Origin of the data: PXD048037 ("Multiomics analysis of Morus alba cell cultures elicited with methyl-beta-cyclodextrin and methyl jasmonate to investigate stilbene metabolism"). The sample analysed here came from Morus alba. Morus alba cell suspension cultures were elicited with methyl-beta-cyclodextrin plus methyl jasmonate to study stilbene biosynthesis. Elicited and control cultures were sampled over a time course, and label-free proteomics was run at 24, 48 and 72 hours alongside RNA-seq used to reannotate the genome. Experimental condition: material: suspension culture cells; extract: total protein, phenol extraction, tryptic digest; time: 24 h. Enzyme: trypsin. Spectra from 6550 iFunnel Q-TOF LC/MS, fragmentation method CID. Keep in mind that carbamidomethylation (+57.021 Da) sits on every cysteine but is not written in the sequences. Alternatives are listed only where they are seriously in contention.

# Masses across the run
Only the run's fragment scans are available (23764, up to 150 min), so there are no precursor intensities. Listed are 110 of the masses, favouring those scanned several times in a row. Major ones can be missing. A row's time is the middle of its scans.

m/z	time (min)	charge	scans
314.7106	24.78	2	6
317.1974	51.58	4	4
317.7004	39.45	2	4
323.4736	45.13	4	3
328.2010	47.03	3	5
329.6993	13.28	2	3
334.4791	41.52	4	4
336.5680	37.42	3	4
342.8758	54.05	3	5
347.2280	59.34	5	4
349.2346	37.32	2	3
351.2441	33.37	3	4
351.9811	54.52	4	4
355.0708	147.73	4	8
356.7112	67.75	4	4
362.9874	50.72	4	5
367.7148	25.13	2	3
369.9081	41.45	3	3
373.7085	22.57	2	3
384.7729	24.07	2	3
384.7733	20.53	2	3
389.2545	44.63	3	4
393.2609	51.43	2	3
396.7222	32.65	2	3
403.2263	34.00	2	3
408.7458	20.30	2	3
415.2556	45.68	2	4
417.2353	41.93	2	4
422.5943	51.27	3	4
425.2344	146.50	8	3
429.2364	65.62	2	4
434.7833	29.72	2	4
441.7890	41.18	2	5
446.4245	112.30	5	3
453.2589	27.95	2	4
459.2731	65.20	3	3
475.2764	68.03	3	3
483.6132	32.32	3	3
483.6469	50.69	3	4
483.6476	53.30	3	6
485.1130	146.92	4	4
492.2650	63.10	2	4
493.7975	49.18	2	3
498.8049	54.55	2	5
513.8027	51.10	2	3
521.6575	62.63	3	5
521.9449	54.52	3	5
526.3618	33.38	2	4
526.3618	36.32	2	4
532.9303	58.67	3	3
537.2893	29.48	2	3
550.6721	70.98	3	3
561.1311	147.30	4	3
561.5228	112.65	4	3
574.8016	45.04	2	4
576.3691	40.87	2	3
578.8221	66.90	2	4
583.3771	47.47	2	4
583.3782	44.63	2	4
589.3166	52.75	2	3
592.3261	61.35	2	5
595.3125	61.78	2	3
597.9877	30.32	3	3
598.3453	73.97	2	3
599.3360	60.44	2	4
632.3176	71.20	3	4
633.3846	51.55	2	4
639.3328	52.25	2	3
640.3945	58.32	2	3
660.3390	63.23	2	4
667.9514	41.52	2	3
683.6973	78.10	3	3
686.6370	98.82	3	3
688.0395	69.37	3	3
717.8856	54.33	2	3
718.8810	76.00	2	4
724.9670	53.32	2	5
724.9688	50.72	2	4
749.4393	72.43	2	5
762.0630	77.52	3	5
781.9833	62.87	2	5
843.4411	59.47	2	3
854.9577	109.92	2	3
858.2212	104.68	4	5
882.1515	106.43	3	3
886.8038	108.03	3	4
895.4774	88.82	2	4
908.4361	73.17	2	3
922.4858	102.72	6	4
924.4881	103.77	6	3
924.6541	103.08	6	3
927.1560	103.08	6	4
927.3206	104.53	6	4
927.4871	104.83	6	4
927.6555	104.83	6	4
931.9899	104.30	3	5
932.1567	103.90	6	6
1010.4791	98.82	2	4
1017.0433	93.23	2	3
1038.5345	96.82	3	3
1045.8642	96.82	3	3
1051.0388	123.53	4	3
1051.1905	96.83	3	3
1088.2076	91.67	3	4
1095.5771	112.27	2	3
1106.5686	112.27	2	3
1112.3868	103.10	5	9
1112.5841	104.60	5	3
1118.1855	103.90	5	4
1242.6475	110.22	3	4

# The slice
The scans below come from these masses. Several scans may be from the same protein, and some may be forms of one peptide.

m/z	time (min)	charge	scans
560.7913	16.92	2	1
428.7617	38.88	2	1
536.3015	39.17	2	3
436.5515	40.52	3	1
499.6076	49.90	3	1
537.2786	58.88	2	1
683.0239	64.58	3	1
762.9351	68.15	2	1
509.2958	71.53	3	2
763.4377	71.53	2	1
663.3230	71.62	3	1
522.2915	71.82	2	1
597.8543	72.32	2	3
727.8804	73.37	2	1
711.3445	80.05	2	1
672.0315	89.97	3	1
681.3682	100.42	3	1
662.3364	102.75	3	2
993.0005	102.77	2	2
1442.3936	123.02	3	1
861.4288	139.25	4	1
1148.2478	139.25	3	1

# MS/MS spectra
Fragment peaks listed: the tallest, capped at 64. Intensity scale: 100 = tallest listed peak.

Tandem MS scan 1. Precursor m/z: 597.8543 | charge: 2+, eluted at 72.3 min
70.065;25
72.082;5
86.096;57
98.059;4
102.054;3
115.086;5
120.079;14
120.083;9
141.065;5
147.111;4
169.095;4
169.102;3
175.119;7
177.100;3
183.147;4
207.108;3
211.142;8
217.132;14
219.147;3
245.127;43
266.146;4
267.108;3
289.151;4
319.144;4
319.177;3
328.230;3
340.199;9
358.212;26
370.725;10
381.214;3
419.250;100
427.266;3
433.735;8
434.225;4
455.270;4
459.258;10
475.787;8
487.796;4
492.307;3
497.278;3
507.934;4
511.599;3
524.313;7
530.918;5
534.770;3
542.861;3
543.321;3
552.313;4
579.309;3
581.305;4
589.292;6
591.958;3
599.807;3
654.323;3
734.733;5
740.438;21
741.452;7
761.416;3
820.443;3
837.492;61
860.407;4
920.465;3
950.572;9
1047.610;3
Ions assigned:
imm. P: 70.065
imm. L/I: 86.096
imm. F: 120.079
int(PA): 169.095
y1: 175.119
int(PL-CO): 183.147
int(PL): 211.142
a2: 217.132
b2: 245.127
b3-H2O: 340.199
b3: 358.212
y7++: 370.725
y8++: 419.250
a4: 427.266
b4: 455.270
y4: 459.258
y9++: 475.787
y10++: 524.313
b5: 552.313
y7: 740.438
y8: 837.492
y9: 950.572
Candidate: FPLPPAIINGR, probability 99%
From: Catalase (A0A6G8IRL7, Morus alba)

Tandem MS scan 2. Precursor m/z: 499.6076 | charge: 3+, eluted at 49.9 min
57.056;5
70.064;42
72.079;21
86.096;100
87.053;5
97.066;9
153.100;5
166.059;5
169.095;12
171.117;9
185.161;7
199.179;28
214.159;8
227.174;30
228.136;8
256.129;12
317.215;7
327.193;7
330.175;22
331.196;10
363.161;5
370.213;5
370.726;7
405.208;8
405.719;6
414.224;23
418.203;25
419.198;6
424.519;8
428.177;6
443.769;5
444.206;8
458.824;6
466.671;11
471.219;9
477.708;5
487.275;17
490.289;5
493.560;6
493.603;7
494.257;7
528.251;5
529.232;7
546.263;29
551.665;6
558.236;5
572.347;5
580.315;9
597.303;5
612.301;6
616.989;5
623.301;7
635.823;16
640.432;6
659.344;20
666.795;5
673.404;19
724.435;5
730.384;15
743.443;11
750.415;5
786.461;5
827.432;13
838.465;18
Ions assigned:
imm. P: 70.064
imm. L/I: 86.096
int(PA): 169.095
a2: 199.179
b2: 227.174
int(SPA): 256.129
y5++: 330.175
y7++: 414.224
y3: 418.203
prec-H2O+++: 493.603
y4-H2O: 528.251
y4-NH3: 529.232
y4: 546.263
y12++: 635.823
y5: 659.344
y6: 730.384
y7: 827.432
b9: 838.465
Candidate: LILGADSPAIQENR, probability 90%
From: Aspartate aminotransferase (L484_007268, W9S171, Morus notabilis)

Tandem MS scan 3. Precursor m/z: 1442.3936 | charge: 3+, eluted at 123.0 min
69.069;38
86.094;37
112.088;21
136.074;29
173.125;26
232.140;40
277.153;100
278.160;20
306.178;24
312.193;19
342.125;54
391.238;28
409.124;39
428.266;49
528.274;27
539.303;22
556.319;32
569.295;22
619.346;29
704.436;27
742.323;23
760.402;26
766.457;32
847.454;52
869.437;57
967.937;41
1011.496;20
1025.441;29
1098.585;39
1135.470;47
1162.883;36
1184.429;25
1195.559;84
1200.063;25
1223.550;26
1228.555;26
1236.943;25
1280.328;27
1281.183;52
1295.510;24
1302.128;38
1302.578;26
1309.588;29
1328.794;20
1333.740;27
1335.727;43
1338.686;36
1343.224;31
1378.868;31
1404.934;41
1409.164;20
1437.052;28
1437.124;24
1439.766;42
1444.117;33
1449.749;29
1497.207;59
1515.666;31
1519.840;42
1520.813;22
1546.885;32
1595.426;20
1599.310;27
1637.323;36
Ions assigned:
imm. L/I: 86.094
imm. R-NH3: 112.088
imm. Y: 136.074
y2: 232.140
b2: 277.153
y4: 428.266
y5-NH3: 539.303
y5: 556.319
b5: 619.346
y7: 766.457
b7: 847.454
b20++: 1195.559
y22++: 1281.183
y12: 1333.740
y23++: 1338.686
y13: 1519.840
Candidate: LYIQTLDPADEDKFDFDILDTTTIWPEDLIPLQPVGR with a sodium ion in place of a proton (+21.982 Da) (unlocalised), probability 40%
From: Catalase (A0A6G8IRL7, Morus alba), if the peptide is right

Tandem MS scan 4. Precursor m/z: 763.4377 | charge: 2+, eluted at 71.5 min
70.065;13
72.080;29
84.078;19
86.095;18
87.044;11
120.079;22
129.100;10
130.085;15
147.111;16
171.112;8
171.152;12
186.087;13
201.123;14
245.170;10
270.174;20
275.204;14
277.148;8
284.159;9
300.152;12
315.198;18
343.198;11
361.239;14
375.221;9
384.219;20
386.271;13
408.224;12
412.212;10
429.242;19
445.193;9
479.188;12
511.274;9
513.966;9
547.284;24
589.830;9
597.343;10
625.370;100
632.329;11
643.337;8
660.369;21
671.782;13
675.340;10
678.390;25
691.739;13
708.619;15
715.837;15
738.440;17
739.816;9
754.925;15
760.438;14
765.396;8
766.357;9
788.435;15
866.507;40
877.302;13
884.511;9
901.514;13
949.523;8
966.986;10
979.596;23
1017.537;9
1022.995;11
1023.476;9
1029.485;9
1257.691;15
Ions assigned:
imm. P: 70.065
imm. V: 72.080
imm. L/I: 86.095
y1-H2O: 129.100
y1-NH3: 130.085
y1: 147.111
b2: 171.112
int(NA): 186.087
y3: 315.198
b4: 384.219
y4-NH3: 412.212
y4: 429.242
b5: 547.284
y6: 625.370
b6-NH3: 643.337
b6: 660.369
y12++: 678.390
y7: 738.440
prec-NH3++: 754.925
b7: 788.435
y8: 866.507
b8: 901.514
y9: 979.596
Candidate: IGVNYLQLPVNAPK, probability 99%
From: Catalase (A0A6G8IRL7, Morus alba)

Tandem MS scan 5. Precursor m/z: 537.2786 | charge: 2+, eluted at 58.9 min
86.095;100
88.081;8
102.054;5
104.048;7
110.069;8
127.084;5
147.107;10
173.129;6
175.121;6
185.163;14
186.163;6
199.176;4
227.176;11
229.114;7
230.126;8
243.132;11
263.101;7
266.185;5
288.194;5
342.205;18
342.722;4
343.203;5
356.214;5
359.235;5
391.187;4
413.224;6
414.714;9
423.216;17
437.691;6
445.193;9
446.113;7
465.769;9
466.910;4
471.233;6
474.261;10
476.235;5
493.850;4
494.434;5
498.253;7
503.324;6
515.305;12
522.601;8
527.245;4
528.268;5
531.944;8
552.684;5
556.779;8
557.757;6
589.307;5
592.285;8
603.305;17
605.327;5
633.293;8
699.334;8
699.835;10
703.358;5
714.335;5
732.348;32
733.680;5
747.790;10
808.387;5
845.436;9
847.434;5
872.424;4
Ions assigned:
imm. L/I: 86.095
imm. E: 102.054
y1: 175.121
b2: 229.114
int(LE): 243.132
b3: 342.205
int(LLE): 356.214
y3: 359.235
y7-NH3++: 414.714
y7++: 423.216
b4: 471.233
y4: 474.261
prec-H2O++: 528.268
y5: 603.305
y6-H2O: 714.335
y6: 732.348
y7: 845.436
Candidate: [Formyl]-SLLEEDAIR, probability 80%; alternatively S[Formyl]LLEEDAIR, probability 10%
The fragments leave the site open.
From: Catalase (A0A6G8IRL7, Morus alba)

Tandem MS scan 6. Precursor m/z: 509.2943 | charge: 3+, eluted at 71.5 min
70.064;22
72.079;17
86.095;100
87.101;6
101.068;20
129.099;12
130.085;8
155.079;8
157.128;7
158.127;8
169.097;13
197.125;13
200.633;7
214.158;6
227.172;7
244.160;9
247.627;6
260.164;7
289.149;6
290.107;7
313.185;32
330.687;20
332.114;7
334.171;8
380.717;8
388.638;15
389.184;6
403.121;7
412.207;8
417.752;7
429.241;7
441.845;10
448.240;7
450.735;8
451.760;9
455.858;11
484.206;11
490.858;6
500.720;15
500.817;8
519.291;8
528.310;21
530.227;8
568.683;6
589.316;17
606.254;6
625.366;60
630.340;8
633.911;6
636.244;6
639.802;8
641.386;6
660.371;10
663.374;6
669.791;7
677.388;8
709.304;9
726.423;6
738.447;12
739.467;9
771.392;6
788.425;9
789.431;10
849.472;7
The same neutral mass as scan 4, in a different charge state and at about the same time. Recurring here: scan 4's b6, b7, y4, y6 and y7.
Ions assigned:
imm. P: 70.064
imm. V: 72.079
imm. L/I: 86.095
y1-NH3: 130.085
int(AP): 169.097
y6++: 313.185
y4: 429.241
y5: 528.310
y6: 625.366
b6: 660.371
y7: 738.447
b7-NH3: 771.392
b7: 788.425
y8-NH3: 849.472
Candidate: IGVNYLQLPVNAPK, probability 90%
From: Catalase (A0A6G8IRL7, Morus alba)

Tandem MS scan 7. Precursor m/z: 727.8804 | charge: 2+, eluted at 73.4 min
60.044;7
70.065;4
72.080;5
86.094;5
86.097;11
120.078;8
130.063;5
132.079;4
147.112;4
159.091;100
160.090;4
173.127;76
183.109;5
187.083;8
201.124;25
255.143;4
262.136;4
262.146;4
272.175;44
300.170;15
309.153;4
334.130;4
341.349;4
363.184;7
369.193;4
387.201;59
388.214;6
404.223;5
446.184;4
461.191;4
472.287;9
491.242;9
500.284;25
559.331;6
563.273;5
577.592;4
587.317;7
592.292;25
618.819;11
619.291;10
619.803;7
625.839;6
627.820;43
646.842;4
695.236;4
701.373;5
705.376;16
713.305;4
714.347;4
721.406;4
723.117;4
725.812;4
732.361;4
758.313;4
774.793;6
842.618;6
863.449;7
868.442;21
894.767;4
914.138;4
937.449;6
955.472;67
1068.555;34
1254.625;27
Ions assigned:
a1: 60.044
imm. L/I: 86.097
y1: 147.112
imm. W: 159.091
a2: 173.127
b2: 201.124
y2: 262.136
int(IW-CO): 272.175
int(IW): 300.170
y3: 363.184
b3-H2O: 369.193
b3: 387.201
int(TQTD): 446.184
a4: 472.287
y4: 491.242
b4: 500.284
b5: 587.317
y5: 592.292
y10-H2O++: 618.819
y10++: 627.820
y6: 705.376
b6-H2O: 732.361
b7: 863.449
y7: 868.442
y8-H2O: 937.449
y8: 955.472
y9: 1068.555
y10: 1254.625
Candidate: SIWISYLTQTDK, probability 99%
From: Catalase (A0A6G8IRL7, Morus alba)

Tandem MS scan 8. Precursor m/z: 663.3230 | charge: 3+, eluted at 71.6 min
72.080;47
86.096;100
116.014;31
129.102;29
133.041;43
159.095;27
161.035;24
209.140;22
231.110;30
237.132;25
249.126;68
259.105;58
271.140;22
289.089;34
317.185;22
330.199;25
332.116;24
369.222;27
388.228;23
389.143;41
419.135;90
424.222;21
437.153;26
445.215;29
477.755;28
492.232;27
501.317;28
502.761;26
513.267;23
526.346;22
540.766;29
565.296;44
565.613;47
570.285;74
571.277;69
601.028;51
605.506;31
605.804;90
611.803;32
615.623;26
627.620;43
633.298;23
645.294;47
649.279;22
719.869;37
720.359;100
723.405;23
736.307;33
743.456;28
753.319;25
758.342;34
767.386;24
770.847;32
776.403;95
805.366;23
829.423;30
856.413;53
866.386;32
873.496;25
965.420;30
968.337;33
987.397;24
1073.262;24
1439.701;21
Ions assigned:
imm. V: 72.080
imm. L/I: 86.096
imm. C(cam): 133.041
a2: 249.126
b2-H2O: 259.105
y7++: 369.222
y4: 388.228
b3-H2O: 419.135
b3: 437.153
y9++: 477.755
y5: 501.317
y10++: 513.267
y11++: 570.285
y16+++: 571.277
y12++: 605.804
y14++: 719.869
y15++: 776.403
y16++: 856.413
Candidate: EFCLDLANAGCHVIAAAR, probability 99%
From: 3-oxoacyl-[acyl-carrier-protein] reductase FabG (L484_014679, W9SM73, Morus notabilis)

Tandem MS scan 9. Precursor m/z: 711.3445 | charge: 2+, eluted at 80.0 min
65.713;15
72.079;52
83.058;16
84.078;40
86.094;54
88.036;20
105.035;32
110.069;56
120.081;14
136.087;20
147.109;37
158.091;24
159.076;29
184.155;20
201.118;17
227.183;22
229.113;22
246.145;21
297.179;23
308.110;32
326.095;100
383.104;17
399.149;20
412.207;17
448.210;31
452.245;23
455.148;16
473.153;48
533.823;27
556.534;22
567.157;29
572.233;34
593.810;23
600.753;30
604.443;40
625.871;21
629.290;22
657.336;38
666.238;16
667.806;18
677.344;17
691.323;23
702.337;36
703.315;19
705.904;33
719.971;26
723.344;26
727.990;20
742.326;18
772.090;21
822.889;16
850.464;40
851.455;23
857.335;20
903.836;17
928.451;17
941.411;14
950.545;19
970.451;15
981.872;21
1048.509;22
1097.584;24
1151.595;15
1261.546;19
Ions assigned: none made
Candidate: unassigned

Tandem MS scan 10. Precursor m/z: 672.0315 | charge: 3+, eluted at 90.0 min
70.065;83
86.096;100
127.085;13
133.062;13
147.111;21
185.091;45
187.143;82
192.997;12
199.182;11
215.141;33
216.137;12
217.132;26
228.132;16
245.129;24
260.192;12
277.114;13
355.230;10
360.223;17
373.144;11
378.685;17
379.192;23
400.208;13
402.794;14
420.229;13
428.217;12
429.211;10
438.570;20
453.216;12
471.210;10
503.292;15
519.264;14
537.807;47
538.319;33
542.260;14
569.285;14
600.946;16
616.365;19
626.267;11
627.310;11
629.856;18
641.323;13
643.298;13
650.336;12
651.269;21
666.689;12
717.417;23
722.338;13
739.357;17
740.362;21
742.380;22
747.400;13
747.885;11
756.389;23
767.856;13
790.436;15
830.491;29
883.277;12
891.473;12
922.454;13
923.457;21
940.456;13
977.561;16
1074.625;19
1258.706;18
Ions assigned:
imm. P: 70.065
imm. L/I: 86.096
y1: 147.111
int(PS): 185.091
a2: 187.143
b2: 215.141
int(PF-CO): 217.132
int(NL): 228.132
int(PF): 245.129
y2: 260.192
int(PSPF): 429.211
y4: 503.292
y9++: 537.807
y5: 616.365
b6-NH3: 626.267
y11++: 629.856
b6: 643.298
y6: 717.417
b7-NH3: 739.357
b7: 756.389
y7: 830.491
y16-H2O++: 891.473
b9-H2O: 922.454
b9-NH3: 923.457
b9: 940.456
y8: 977.561
y9: 1074.625
y11: 1258.706
Candidate: TLANENLPSPFLTLDQLK, probability 99%
From: Peroxidase (L484_018475, W9SE23, Morus notabilis)

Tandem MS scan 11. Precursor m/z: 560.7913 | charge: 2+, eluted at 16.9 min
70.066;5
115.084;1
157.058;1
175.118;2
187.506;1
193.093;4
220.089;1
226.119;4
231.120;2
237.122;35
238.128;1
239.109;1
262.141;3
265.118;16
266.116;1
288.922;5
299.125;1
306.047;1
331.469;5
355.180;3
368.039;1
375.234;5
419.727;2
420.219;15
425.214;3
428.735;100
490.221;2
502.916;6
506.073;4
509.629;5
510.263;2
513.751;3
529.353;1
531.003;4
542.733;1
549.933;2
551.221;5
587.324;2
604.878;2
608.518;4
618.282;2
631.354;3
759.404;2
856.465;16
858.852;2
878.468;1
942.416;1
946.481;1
Ions assigned:
imm. P: 70.066
y1: 175.118
int(PQ): 226.119
a2: 237.122
b2: 265.118
y3: 375.234
y8-H2O++: 419.727
y8-NH3++: 420.219
int(PQQA): 425.214
y8++: 428.735
b4: 490.221
y9++: 510.263
b5: 618.282
y6: 631.354
y7: 759.404
y8: 856.465
b9: 946.481
Candidate: TYPQQAGTVR, probability 99%
From: Eukaryotic translation initiation factor 5A (L484_015229, W9S2P4, Morus notabilis)

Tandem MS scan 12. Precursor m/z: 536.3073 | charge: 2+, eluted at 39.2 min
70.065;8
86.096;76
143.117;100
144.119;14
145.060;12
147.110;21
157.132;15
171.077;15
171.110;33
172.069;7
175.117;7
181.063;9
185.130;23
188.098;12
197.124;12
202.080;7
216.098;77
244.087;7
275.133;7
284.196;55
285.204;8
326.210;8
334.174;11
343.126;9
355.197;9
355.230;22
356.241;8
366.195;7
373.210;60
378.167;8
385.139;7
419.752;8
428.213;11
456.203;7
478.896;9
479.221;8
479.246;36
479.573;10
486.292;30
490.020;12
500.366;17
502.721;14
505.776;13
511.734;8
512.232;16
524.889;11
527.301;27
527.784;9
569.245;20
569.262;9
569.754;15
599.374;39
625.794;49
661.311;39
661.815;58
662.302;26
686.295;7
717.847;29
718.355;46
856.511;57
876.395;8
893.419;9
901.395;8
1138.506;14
Ions assigned:
imm. P: 70.065
imm. L/I: 86.096
y1: 147.110
b2: 216.098
a3: 275.133
int(GII): 284.196
b4-NH3: 343.126
y3-H2O: 355.197
y3: 373.210
y8-H2O++: 419.752
b5-NH3: 456.203
y4: 486.292
prec-H2O++: 527.301
prec-NH3++: 527.784
y5: 599.374
y8: 856.511
Candidate: TNSGIILPEK, probability 99%
From: Protein groES (L484_013551, W9R2W1, Morus notabilis)

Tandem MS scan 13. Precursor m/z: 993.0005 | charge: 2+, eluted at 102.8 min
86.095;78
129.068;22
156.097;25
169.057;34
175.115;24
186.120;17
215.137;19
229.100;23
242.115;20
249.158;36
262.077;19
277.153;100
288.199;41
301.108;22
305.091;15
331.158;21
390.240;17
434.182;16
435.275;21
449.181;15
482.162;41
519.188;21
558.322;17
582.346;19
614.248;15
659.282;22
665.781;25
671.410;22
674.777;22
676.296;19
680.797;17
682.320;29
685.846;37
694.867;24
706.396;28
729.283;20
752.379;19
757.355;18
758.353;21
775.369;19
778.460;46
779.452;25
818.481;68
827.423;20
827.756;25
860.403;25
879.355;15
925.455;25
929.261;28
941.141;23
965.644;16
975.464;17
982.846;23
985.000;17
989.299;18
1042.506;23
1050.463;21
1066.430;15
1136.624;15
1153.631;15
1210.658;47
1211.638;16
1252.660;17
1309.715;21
Ions assigned:
imm. L/I: 86.095
y2: 288.199
b3: 301.108
y3: 435.275
y4: 582.346
b6-NH3: 659.282
b6: 676.296
b7-H2O: 757.355
b7-NH3: 758.353
b7: 775.369
y6: 778.460
y9: 1153.631
y10: 1210.658
y11: 1309.715
Candidate: EGNFDIVGNNFPVFFIR, probability 65%; alternatively EGNFDLVGNNFPVFFIR, probability 35%
The sequence fits with Ile and with Leu.
From: Catalase (A0A6G8IRL7, Morus alba)

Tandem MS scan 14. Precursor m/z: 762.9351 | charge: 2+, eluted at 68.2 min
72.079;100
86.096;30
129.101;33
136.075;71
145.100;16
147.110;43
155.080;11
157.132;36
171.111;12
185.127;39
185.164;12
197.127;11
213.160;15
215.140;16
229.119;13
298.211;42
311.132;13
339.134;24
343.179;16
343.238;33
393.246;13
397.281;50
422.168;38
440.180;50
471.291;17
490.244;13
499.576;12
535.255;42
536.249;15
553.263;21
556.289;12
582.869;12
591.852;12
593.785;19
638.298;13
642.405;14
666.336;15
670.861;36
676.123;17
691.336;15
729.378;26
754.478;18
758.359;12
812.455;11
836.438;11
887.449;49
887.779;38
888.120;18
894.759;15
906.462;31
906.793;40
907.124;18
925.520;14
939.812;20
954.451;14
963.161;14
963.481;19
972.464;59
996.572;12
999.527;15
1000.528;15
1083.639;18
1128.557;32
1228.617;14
Ions assigned:
imm. V: 72.079
imm. L/I: 86.096
y1-H2O: 129.101
y1: 147.110
a2: 157.132
b2: 185.127
b3: 298.211
y3: 343.238
b4: 397.281
y4: 471.291
y11++: 670.861
y8: 999.527
y8 isotope: 1000.528
y9: 1128.557
Candidate: AILVEEWNVQPVK, probability 90%
From: Serine/threonine-protein phosphatase (L484_011007, W9RH95, Morus notabilis)

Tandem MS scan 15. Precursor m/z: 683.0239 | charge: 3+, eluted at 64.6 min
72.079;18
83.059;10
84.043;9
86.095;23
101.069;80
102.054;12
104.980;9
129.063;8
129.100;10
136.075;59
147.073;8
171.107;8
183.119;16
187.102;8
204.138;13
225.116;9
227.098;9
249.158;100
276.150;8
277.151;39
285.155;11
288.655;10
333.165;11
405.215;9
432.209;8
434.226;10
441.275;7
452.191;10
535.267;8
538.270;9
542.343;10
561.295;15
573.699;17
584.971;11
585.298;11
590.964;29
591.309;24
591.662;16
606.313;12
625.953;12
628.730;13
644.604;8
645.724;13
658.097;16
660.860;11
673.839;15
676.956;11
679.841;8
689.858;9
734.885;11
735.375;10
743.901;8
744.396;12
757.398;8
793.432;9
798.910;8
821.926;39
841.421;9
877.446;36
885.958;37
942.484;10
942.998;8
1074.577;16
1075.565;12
Ions assigned:
imm. V: 72.079
imm. E-H2O: 84.043
imm. L/I: 86.095
imm. Q: 101.069
imm. E: 102.054
y1-H2O: 129.100
imm. Y: 136.075
y2: 204.138
a2: 249.158
b2: 277.151
int(QGV): 285.155
b3: 405.215
y4: 434.226
y5: 535.267
b5: 561.295
y11++: 606.313
y12++: 679.841
y13-H2O++: 734.885
y13-NH3++: 735.375
b14-NH3++: 798.910
y15++: 821.926
y16-NH3++: 877.446
y16++: 885.958
y17++: 942.484
y10: 1074.577
Candidate: YLQGVQFHPESIITTEGK, probability 99%
From: anthranilate synthase (L484_019289, W9RRJ0, Morus notabilis)

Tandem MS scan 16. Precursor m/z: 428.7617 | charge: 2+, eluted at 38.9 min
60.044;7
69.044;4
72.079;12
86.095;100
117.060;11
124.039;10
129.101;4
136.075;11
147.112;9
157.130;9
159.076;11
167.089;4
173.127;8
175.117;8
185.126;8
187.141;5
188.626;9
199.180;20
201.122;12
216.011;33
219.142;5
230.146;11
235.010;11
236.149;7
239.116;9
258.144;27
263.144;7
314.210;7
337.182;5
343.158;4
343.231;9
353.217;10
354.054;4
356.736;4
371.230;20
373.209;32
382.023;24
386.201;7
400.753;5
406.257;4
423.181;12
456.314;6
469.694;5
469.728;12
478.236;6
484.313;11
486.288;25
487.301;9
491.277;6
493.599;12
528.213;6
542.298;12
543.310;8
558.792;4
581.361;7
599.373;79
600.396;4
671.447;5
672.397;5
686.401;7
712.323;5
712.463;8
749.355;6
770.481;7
Compared with scan 12, the neutral mass is about 215.09 Da lighter. Recurring here: scan 12's y1, y3, y4 and y5.
Ions assigned:
a1: 60.044
imm. L/I: 86.095
y1-H2O: 129.101
y1: 147.112
a3: 230.146
b3: 258.144
a4: 343.231
b4-H2O: 353.217
y6++: 356.736
b4: 371.230
y3: 373.209
a5: 456.314
b5: 484.313
y4: 486.288
b6: 581.361
y5: 599.373
y6: 712.463
Candidate: SGIILPEK, probability 98%
From: Protein groES (L484_013551, W9R2W1, Morus notabilis)

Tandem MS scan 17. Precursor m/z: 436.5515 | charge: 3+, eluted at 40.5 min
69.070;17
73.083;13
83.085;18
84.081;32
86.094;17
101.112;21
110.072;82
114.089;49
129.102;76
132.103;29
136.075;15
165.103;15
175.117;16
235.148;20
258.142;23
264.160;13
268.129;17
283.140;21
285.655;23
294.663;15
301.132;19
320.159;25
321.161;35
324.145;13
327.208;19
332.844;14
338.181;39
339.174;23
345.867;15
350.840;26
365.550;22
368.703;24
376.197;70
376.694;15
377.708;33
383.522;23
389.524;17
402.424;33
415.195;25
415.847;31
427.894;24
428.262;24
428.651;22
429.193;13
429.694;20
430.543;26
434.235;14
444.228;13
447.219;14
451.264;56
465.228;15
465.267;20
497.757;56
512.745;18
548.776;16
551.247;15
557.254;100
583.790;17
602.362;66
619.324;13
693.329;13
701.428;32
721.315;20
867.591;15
Ions assigned:
imm. K-NH3: 84.081
imm. L/I: 86.094
imm. H: 110.072
imm. Y: 136.075
y1: 175.117
y4++: 294.663
y2-NH3: 321.161
y2: 338.181
y5++: 376.197
y9+++: 389.524
b7++: 429.193
prec-H2O+++: 430.543
y3-NH3: 434.235
y3: 451.264
y7++: 497.757
b5: 557.254
y9++: 583.790
Candidate: [Formyl]-LGDKDYHLYR, probability 90%
From: Protein groES (L484_013551, W9R2W1, Morus notabilis)

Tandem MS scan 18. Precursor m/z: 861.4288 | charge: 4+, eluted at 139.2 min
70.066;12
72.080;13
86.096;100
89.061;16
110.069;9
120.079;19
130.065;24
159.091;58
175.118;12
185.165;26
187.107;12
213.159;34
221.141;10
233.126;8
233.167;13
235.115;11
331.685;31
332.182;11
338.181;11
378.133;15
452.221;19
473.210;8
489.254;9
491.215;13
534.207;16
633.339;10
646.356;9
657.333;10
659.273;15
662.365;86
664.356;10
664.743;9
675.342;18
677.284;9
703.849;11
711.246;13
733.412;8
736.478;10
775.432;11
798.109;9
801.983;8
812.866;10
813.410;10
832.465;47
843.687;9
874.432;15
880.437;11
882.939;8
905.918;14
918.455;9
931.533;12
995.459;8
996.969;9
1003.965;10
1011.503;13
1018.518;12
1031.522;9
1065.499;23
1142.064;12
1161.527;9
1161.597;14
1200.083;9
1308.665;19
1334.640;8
Ions assigned:
imm. P: 70.066
imm. V: 72.080
imm. L/I: 86.096
imm. H: 110.069
imm. F: 120.079
imm. W: 159.091
y1: 175.118
a2: 185.165
b2: 213.159
y5++: 331.685
y2: 338.181
y3: 452.221
int(LFDD): 491.215
y5: 662.365
y6: 775.432
y7: 832.465
y22+++: 874.432
b15++: 882.939
b16++: 918.455
y8: 931.533
b17++: 1011.503
y10: 1161.597
y11: 1308.665
b23++: 1334.640
Candidate: VLDFLSFHPESMLTFAWLFDDVGIPINYR, probability 90%
From: Catalase (A0A6G8IRL7, Morus alba)

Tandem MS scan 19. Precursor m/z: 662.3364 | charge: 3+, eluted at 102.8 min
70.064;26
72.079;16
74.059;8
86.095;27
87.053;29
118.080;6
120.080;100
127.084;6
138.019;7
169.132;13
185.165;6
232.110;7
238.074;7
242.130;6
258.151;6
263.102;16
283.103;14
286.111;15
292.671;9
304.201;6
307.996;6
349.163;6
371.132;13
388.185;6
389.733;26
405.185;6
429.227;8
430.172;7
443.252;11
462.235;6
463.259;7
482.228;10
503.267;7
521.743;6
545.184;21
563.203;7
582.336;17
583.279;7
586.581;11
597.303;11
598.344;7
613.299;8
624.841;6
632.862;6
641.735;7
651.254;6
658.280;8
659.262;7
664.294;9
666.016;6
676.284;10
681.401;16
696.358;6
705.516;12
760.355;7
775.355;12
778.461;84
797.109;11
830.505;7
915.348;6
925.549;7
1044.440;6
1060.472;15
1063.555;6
Ions assigned:
imm. P: 70.064
imm. V: 72.079
imm. L/I: 86.095
imm. N: 87.053
imm. F: 120.080
int(FD): 263.102
b3-H2O: 283.103
int(GNN): 286.111
y6++: 389.733
b4-H2O: 430.172
y7++: 463.259
b5-H2O: 545.184
b5: 563.203
y4: 582.336
y10-NH3++: 597.303
b6-H2O: 658.280
b6-NH3: 659.262
b6: 676.284
y5: 681.401
b7: 775.355
y6: 778.461
b10: 1060.472
Candidate: EGNFDIVGNNFPVFFIR, probability 60%; alternatively EGNFDLVGNNFPVFFIR, probability 30%
The sequence fits with Ile and with Leu.
From: Catalase (A0A6G8IRL7, Morus alba)

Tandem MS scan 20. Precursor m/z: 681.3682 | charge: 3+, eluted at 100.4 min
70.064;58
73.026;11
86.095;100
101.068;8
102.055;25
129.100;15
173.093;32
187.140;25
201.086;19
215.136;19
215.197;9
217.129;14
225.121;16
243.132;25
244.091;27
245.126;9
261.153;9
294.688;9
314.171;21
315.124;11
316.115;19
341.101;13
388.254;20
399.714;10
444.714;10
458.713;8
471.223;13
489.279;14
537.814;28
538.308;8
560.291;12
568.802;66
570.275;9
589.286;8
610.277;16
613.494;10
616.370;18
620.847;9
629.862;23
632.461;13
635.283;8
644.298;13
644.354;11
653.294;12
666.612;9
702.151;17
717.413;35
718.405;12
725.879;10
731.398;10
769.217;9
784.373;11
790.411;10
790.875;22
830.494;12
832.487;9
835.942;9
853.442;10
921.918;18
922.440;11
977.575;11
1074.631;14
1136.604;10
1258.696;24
Relative to scan 10, this peptide measures about 28.01 Da heavier. Shared peaks include scan 10's y5, y6, y7, y8, y9, y9++, y11 and y11++.
Ions assigned:
imm. P: 70.064
imm. L/I: 86.095
a1: 102.055
a2: 215.136
b2-H2O: 225.121
b2: 243.132
int(NE): 244.091
int(PF): 245.126
b3: 314.171
y3: 388.254
int(NENL): 471.223
y8++: 489.279
y9++: 537.814
y5: 616.370
y11-H2O++: 620.847
y11++: 629.862
b6-H2O: 653.294
y6: 717.413
b7: 784.373
y7: 830.494
y8: 977.575
y9: 1074.631
y11: 1258.696
Candidate: [Formyl]-TLANENLPSPFLTLDQLK, probability 85%
From: Peroxidase (L484_018475, W9SE23, Morus notabilis)

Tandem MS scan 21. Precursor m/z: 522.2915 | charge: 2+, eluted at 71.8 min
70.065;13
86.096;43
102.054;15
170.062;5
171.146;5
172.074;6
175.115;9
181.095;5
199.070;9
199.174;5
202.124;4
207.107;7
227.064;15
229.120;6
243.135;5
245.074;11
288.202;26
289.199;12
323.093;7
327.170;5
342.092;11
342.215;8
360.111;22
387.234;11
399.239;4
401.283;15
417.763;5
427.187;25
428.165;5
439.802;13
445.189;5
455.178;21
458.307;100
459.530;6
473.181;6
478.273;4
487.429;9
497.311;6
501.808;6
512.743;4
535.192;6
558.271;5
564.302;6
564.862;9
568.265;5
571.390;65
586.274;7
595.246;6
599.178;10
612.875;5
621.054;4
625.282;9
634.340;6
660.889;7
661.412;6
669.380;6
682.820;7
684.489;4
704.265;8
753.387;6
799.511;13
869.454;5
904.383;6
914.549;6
Ions assigned:
imm. L/I: 86.096
a1: 102.054
b2-H2O: 227.064
b2: 245.074
y2: 288.202
b3-H2O: 342.092
y3: 401.283
a4: 445.189
b4-H2O: 455.178
y4: 458.307
b4: 473.181
a5: 558.271
b5-H2O: 568.265
y5: 571.390
b5: 586.274
b6-H2O: 625.282
y6: 684.489
y7: 799.511
b8: 869.454
y8: 914.549
Candidate: EDDILGILR, probability 98%
From: Protein groES (L484_013551, W9R2W1, Morus notabilis)

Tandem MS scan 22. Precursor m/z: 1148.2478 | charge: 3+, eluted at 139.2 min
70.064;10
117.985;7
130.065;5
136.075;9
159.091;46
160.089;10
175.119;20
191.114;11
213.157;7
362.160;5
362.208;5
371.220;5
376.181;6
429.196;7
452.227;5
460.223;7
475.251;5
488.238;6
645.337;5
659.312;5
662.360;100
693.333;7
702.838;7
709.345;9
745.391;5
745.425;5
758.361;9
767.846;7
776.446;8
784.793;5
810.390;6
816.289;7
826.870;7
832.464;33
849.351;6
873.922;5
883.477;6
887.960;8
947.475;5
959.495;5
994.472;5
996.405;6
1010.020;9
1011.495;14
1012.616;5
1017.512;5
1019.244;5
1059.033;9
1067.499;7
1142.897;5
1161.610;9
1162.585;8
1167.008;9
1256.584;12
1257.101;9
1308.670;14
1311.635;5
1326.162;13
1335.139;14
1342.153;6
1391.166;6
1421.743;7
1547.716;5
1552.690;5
The same neutral mass as scan 18, at another charge and at about the same time. The peaks in common include that scan's b2, b17++, y1, y3, y5, y7, y10 and y11.
Ions assigned:
imm. P: 70.064
imm. Y: 136.075
imm. W: 159.091
y1: 175.119
b2: 213.157
int(LTF): 362.208
y3: 452.227
b4: 475.251
y5-NH3: 645.337
y5: 662.360
b12-H2O++: 693.333
y7: 832.464
b15-H2O++: 873.922
b8: 959.495
b17++: 1011.495
b18-H2O++: 1059.033
y10: 1161.610
b21++: 1256.584
y11: 1308.670
b24++: 1391.166
y12: 1421.743
Candidate: VLDFLSFHPESMLTFAWLFDDVGIPINYR, probability 90%
From: Catalase (A0A6G8IRL7, Morus alba)

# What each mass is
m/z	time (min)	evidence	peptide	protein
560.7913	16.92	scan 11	TYPQQAGTVR	Eukaryotic translation initiation factor 5A (W9S2P4)
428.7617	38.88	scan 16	SGIILPEK	Protein groES (W9R2W1)
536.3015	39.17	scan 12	TNSGIILPEK	Protein groES (W9R2W1)
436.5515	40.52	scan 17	[Formyl]-LGDKDYHLYR	Protein groES (W9R2W1)
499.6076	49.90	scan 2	LILGADSPAIQENR	Aspartate aminotransferase (W9S171)
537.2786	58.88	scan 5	[Formyl]-SLLEEDAIR (site uncertain)	Catalase (A0A6G8IRL7)
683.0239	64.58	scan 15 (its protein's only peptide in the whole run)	YLQGVQFHPESIITTEGK	anthranilate synthase (W9RRJ0) (rests on one peptide)
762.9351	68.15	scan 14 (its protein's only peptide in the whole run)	AILVEEWNVQPVK	Serine/threonine-protein phosphatase (W9RH95) (rests on one peptide)
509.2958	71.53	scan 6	IGVNYLQLPVNAPK	Catalase (A0A6G8IRL7)
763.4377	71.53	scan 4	IGVNYLQLPVNAPK	Catalase (A0A6G8IRL7)
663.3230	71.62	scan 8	EFCLDLANAGCHVIAAAR	3-oxoacyl-[acyl-carrier-protein] reductase FabG (W9SM73)
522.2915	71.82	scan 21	EDDILGILR	Protein groES (W9R2W1)
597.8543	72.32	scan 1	FPLPPAIINGR	Catalase (A0A6G8IRL7)
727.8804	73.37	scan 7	SIWISYLTQTDK	Catalase (A0A6G8IRL7)
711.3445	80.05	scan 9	unassigned	-
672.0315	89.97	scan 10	TLANENLPSPFLTLDQLK	Peroxidase (W9SE23)
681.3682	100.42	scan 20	[Formyl]-TLANENLPSPFLTLDQLK	Peroxidase (W9SE23)
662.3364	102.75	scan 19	EGNFDIVGNNFPVFFIR (I or L uncertain)	Catalase (A0A6G8IRL7)
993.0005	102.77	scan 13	EGNFDIVGNNFPVFFIR (I or L uncertain)	Catalase (A0A6G8IRL7)
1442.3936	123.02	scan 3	LYIQTLDPADEDKFDFDILDTTTIWPEDLIPLQPVGR and a sodium ion in place of a proton (+21.982 Da), position not fixed by the fragments (only a guess)	Catalase (A0A6G8IRL7), if the peptide is right
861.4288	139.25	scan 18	VLDFLSFHPESMLTFAWLFDDVGIPINYR	Catalase (A0A6G8IRL7)
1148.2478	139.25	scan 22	VLDFLSFHPESMLTFAWLFDDVGIPINYR	Catalase (A0A6G8IRL7)

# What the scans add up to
- Scans 1, 4, 5, 6, 7, 13, 18, 19 and 22: 6 peptides of Catalase (A0A6G8IRL7, Morus alba). These scans cover residues 130-146, 172-200, 234-242, 356-369, 406-416 and 465-476 of its 492 residues. Scan 3 may belong here too.
- Scans 12, 16, 17 and 21: 4 peptides of Protein groES (L484_013551, W9R2W1, Morus notabilis). These scans cover residues 23-32 and 78-96 of its 97 residues.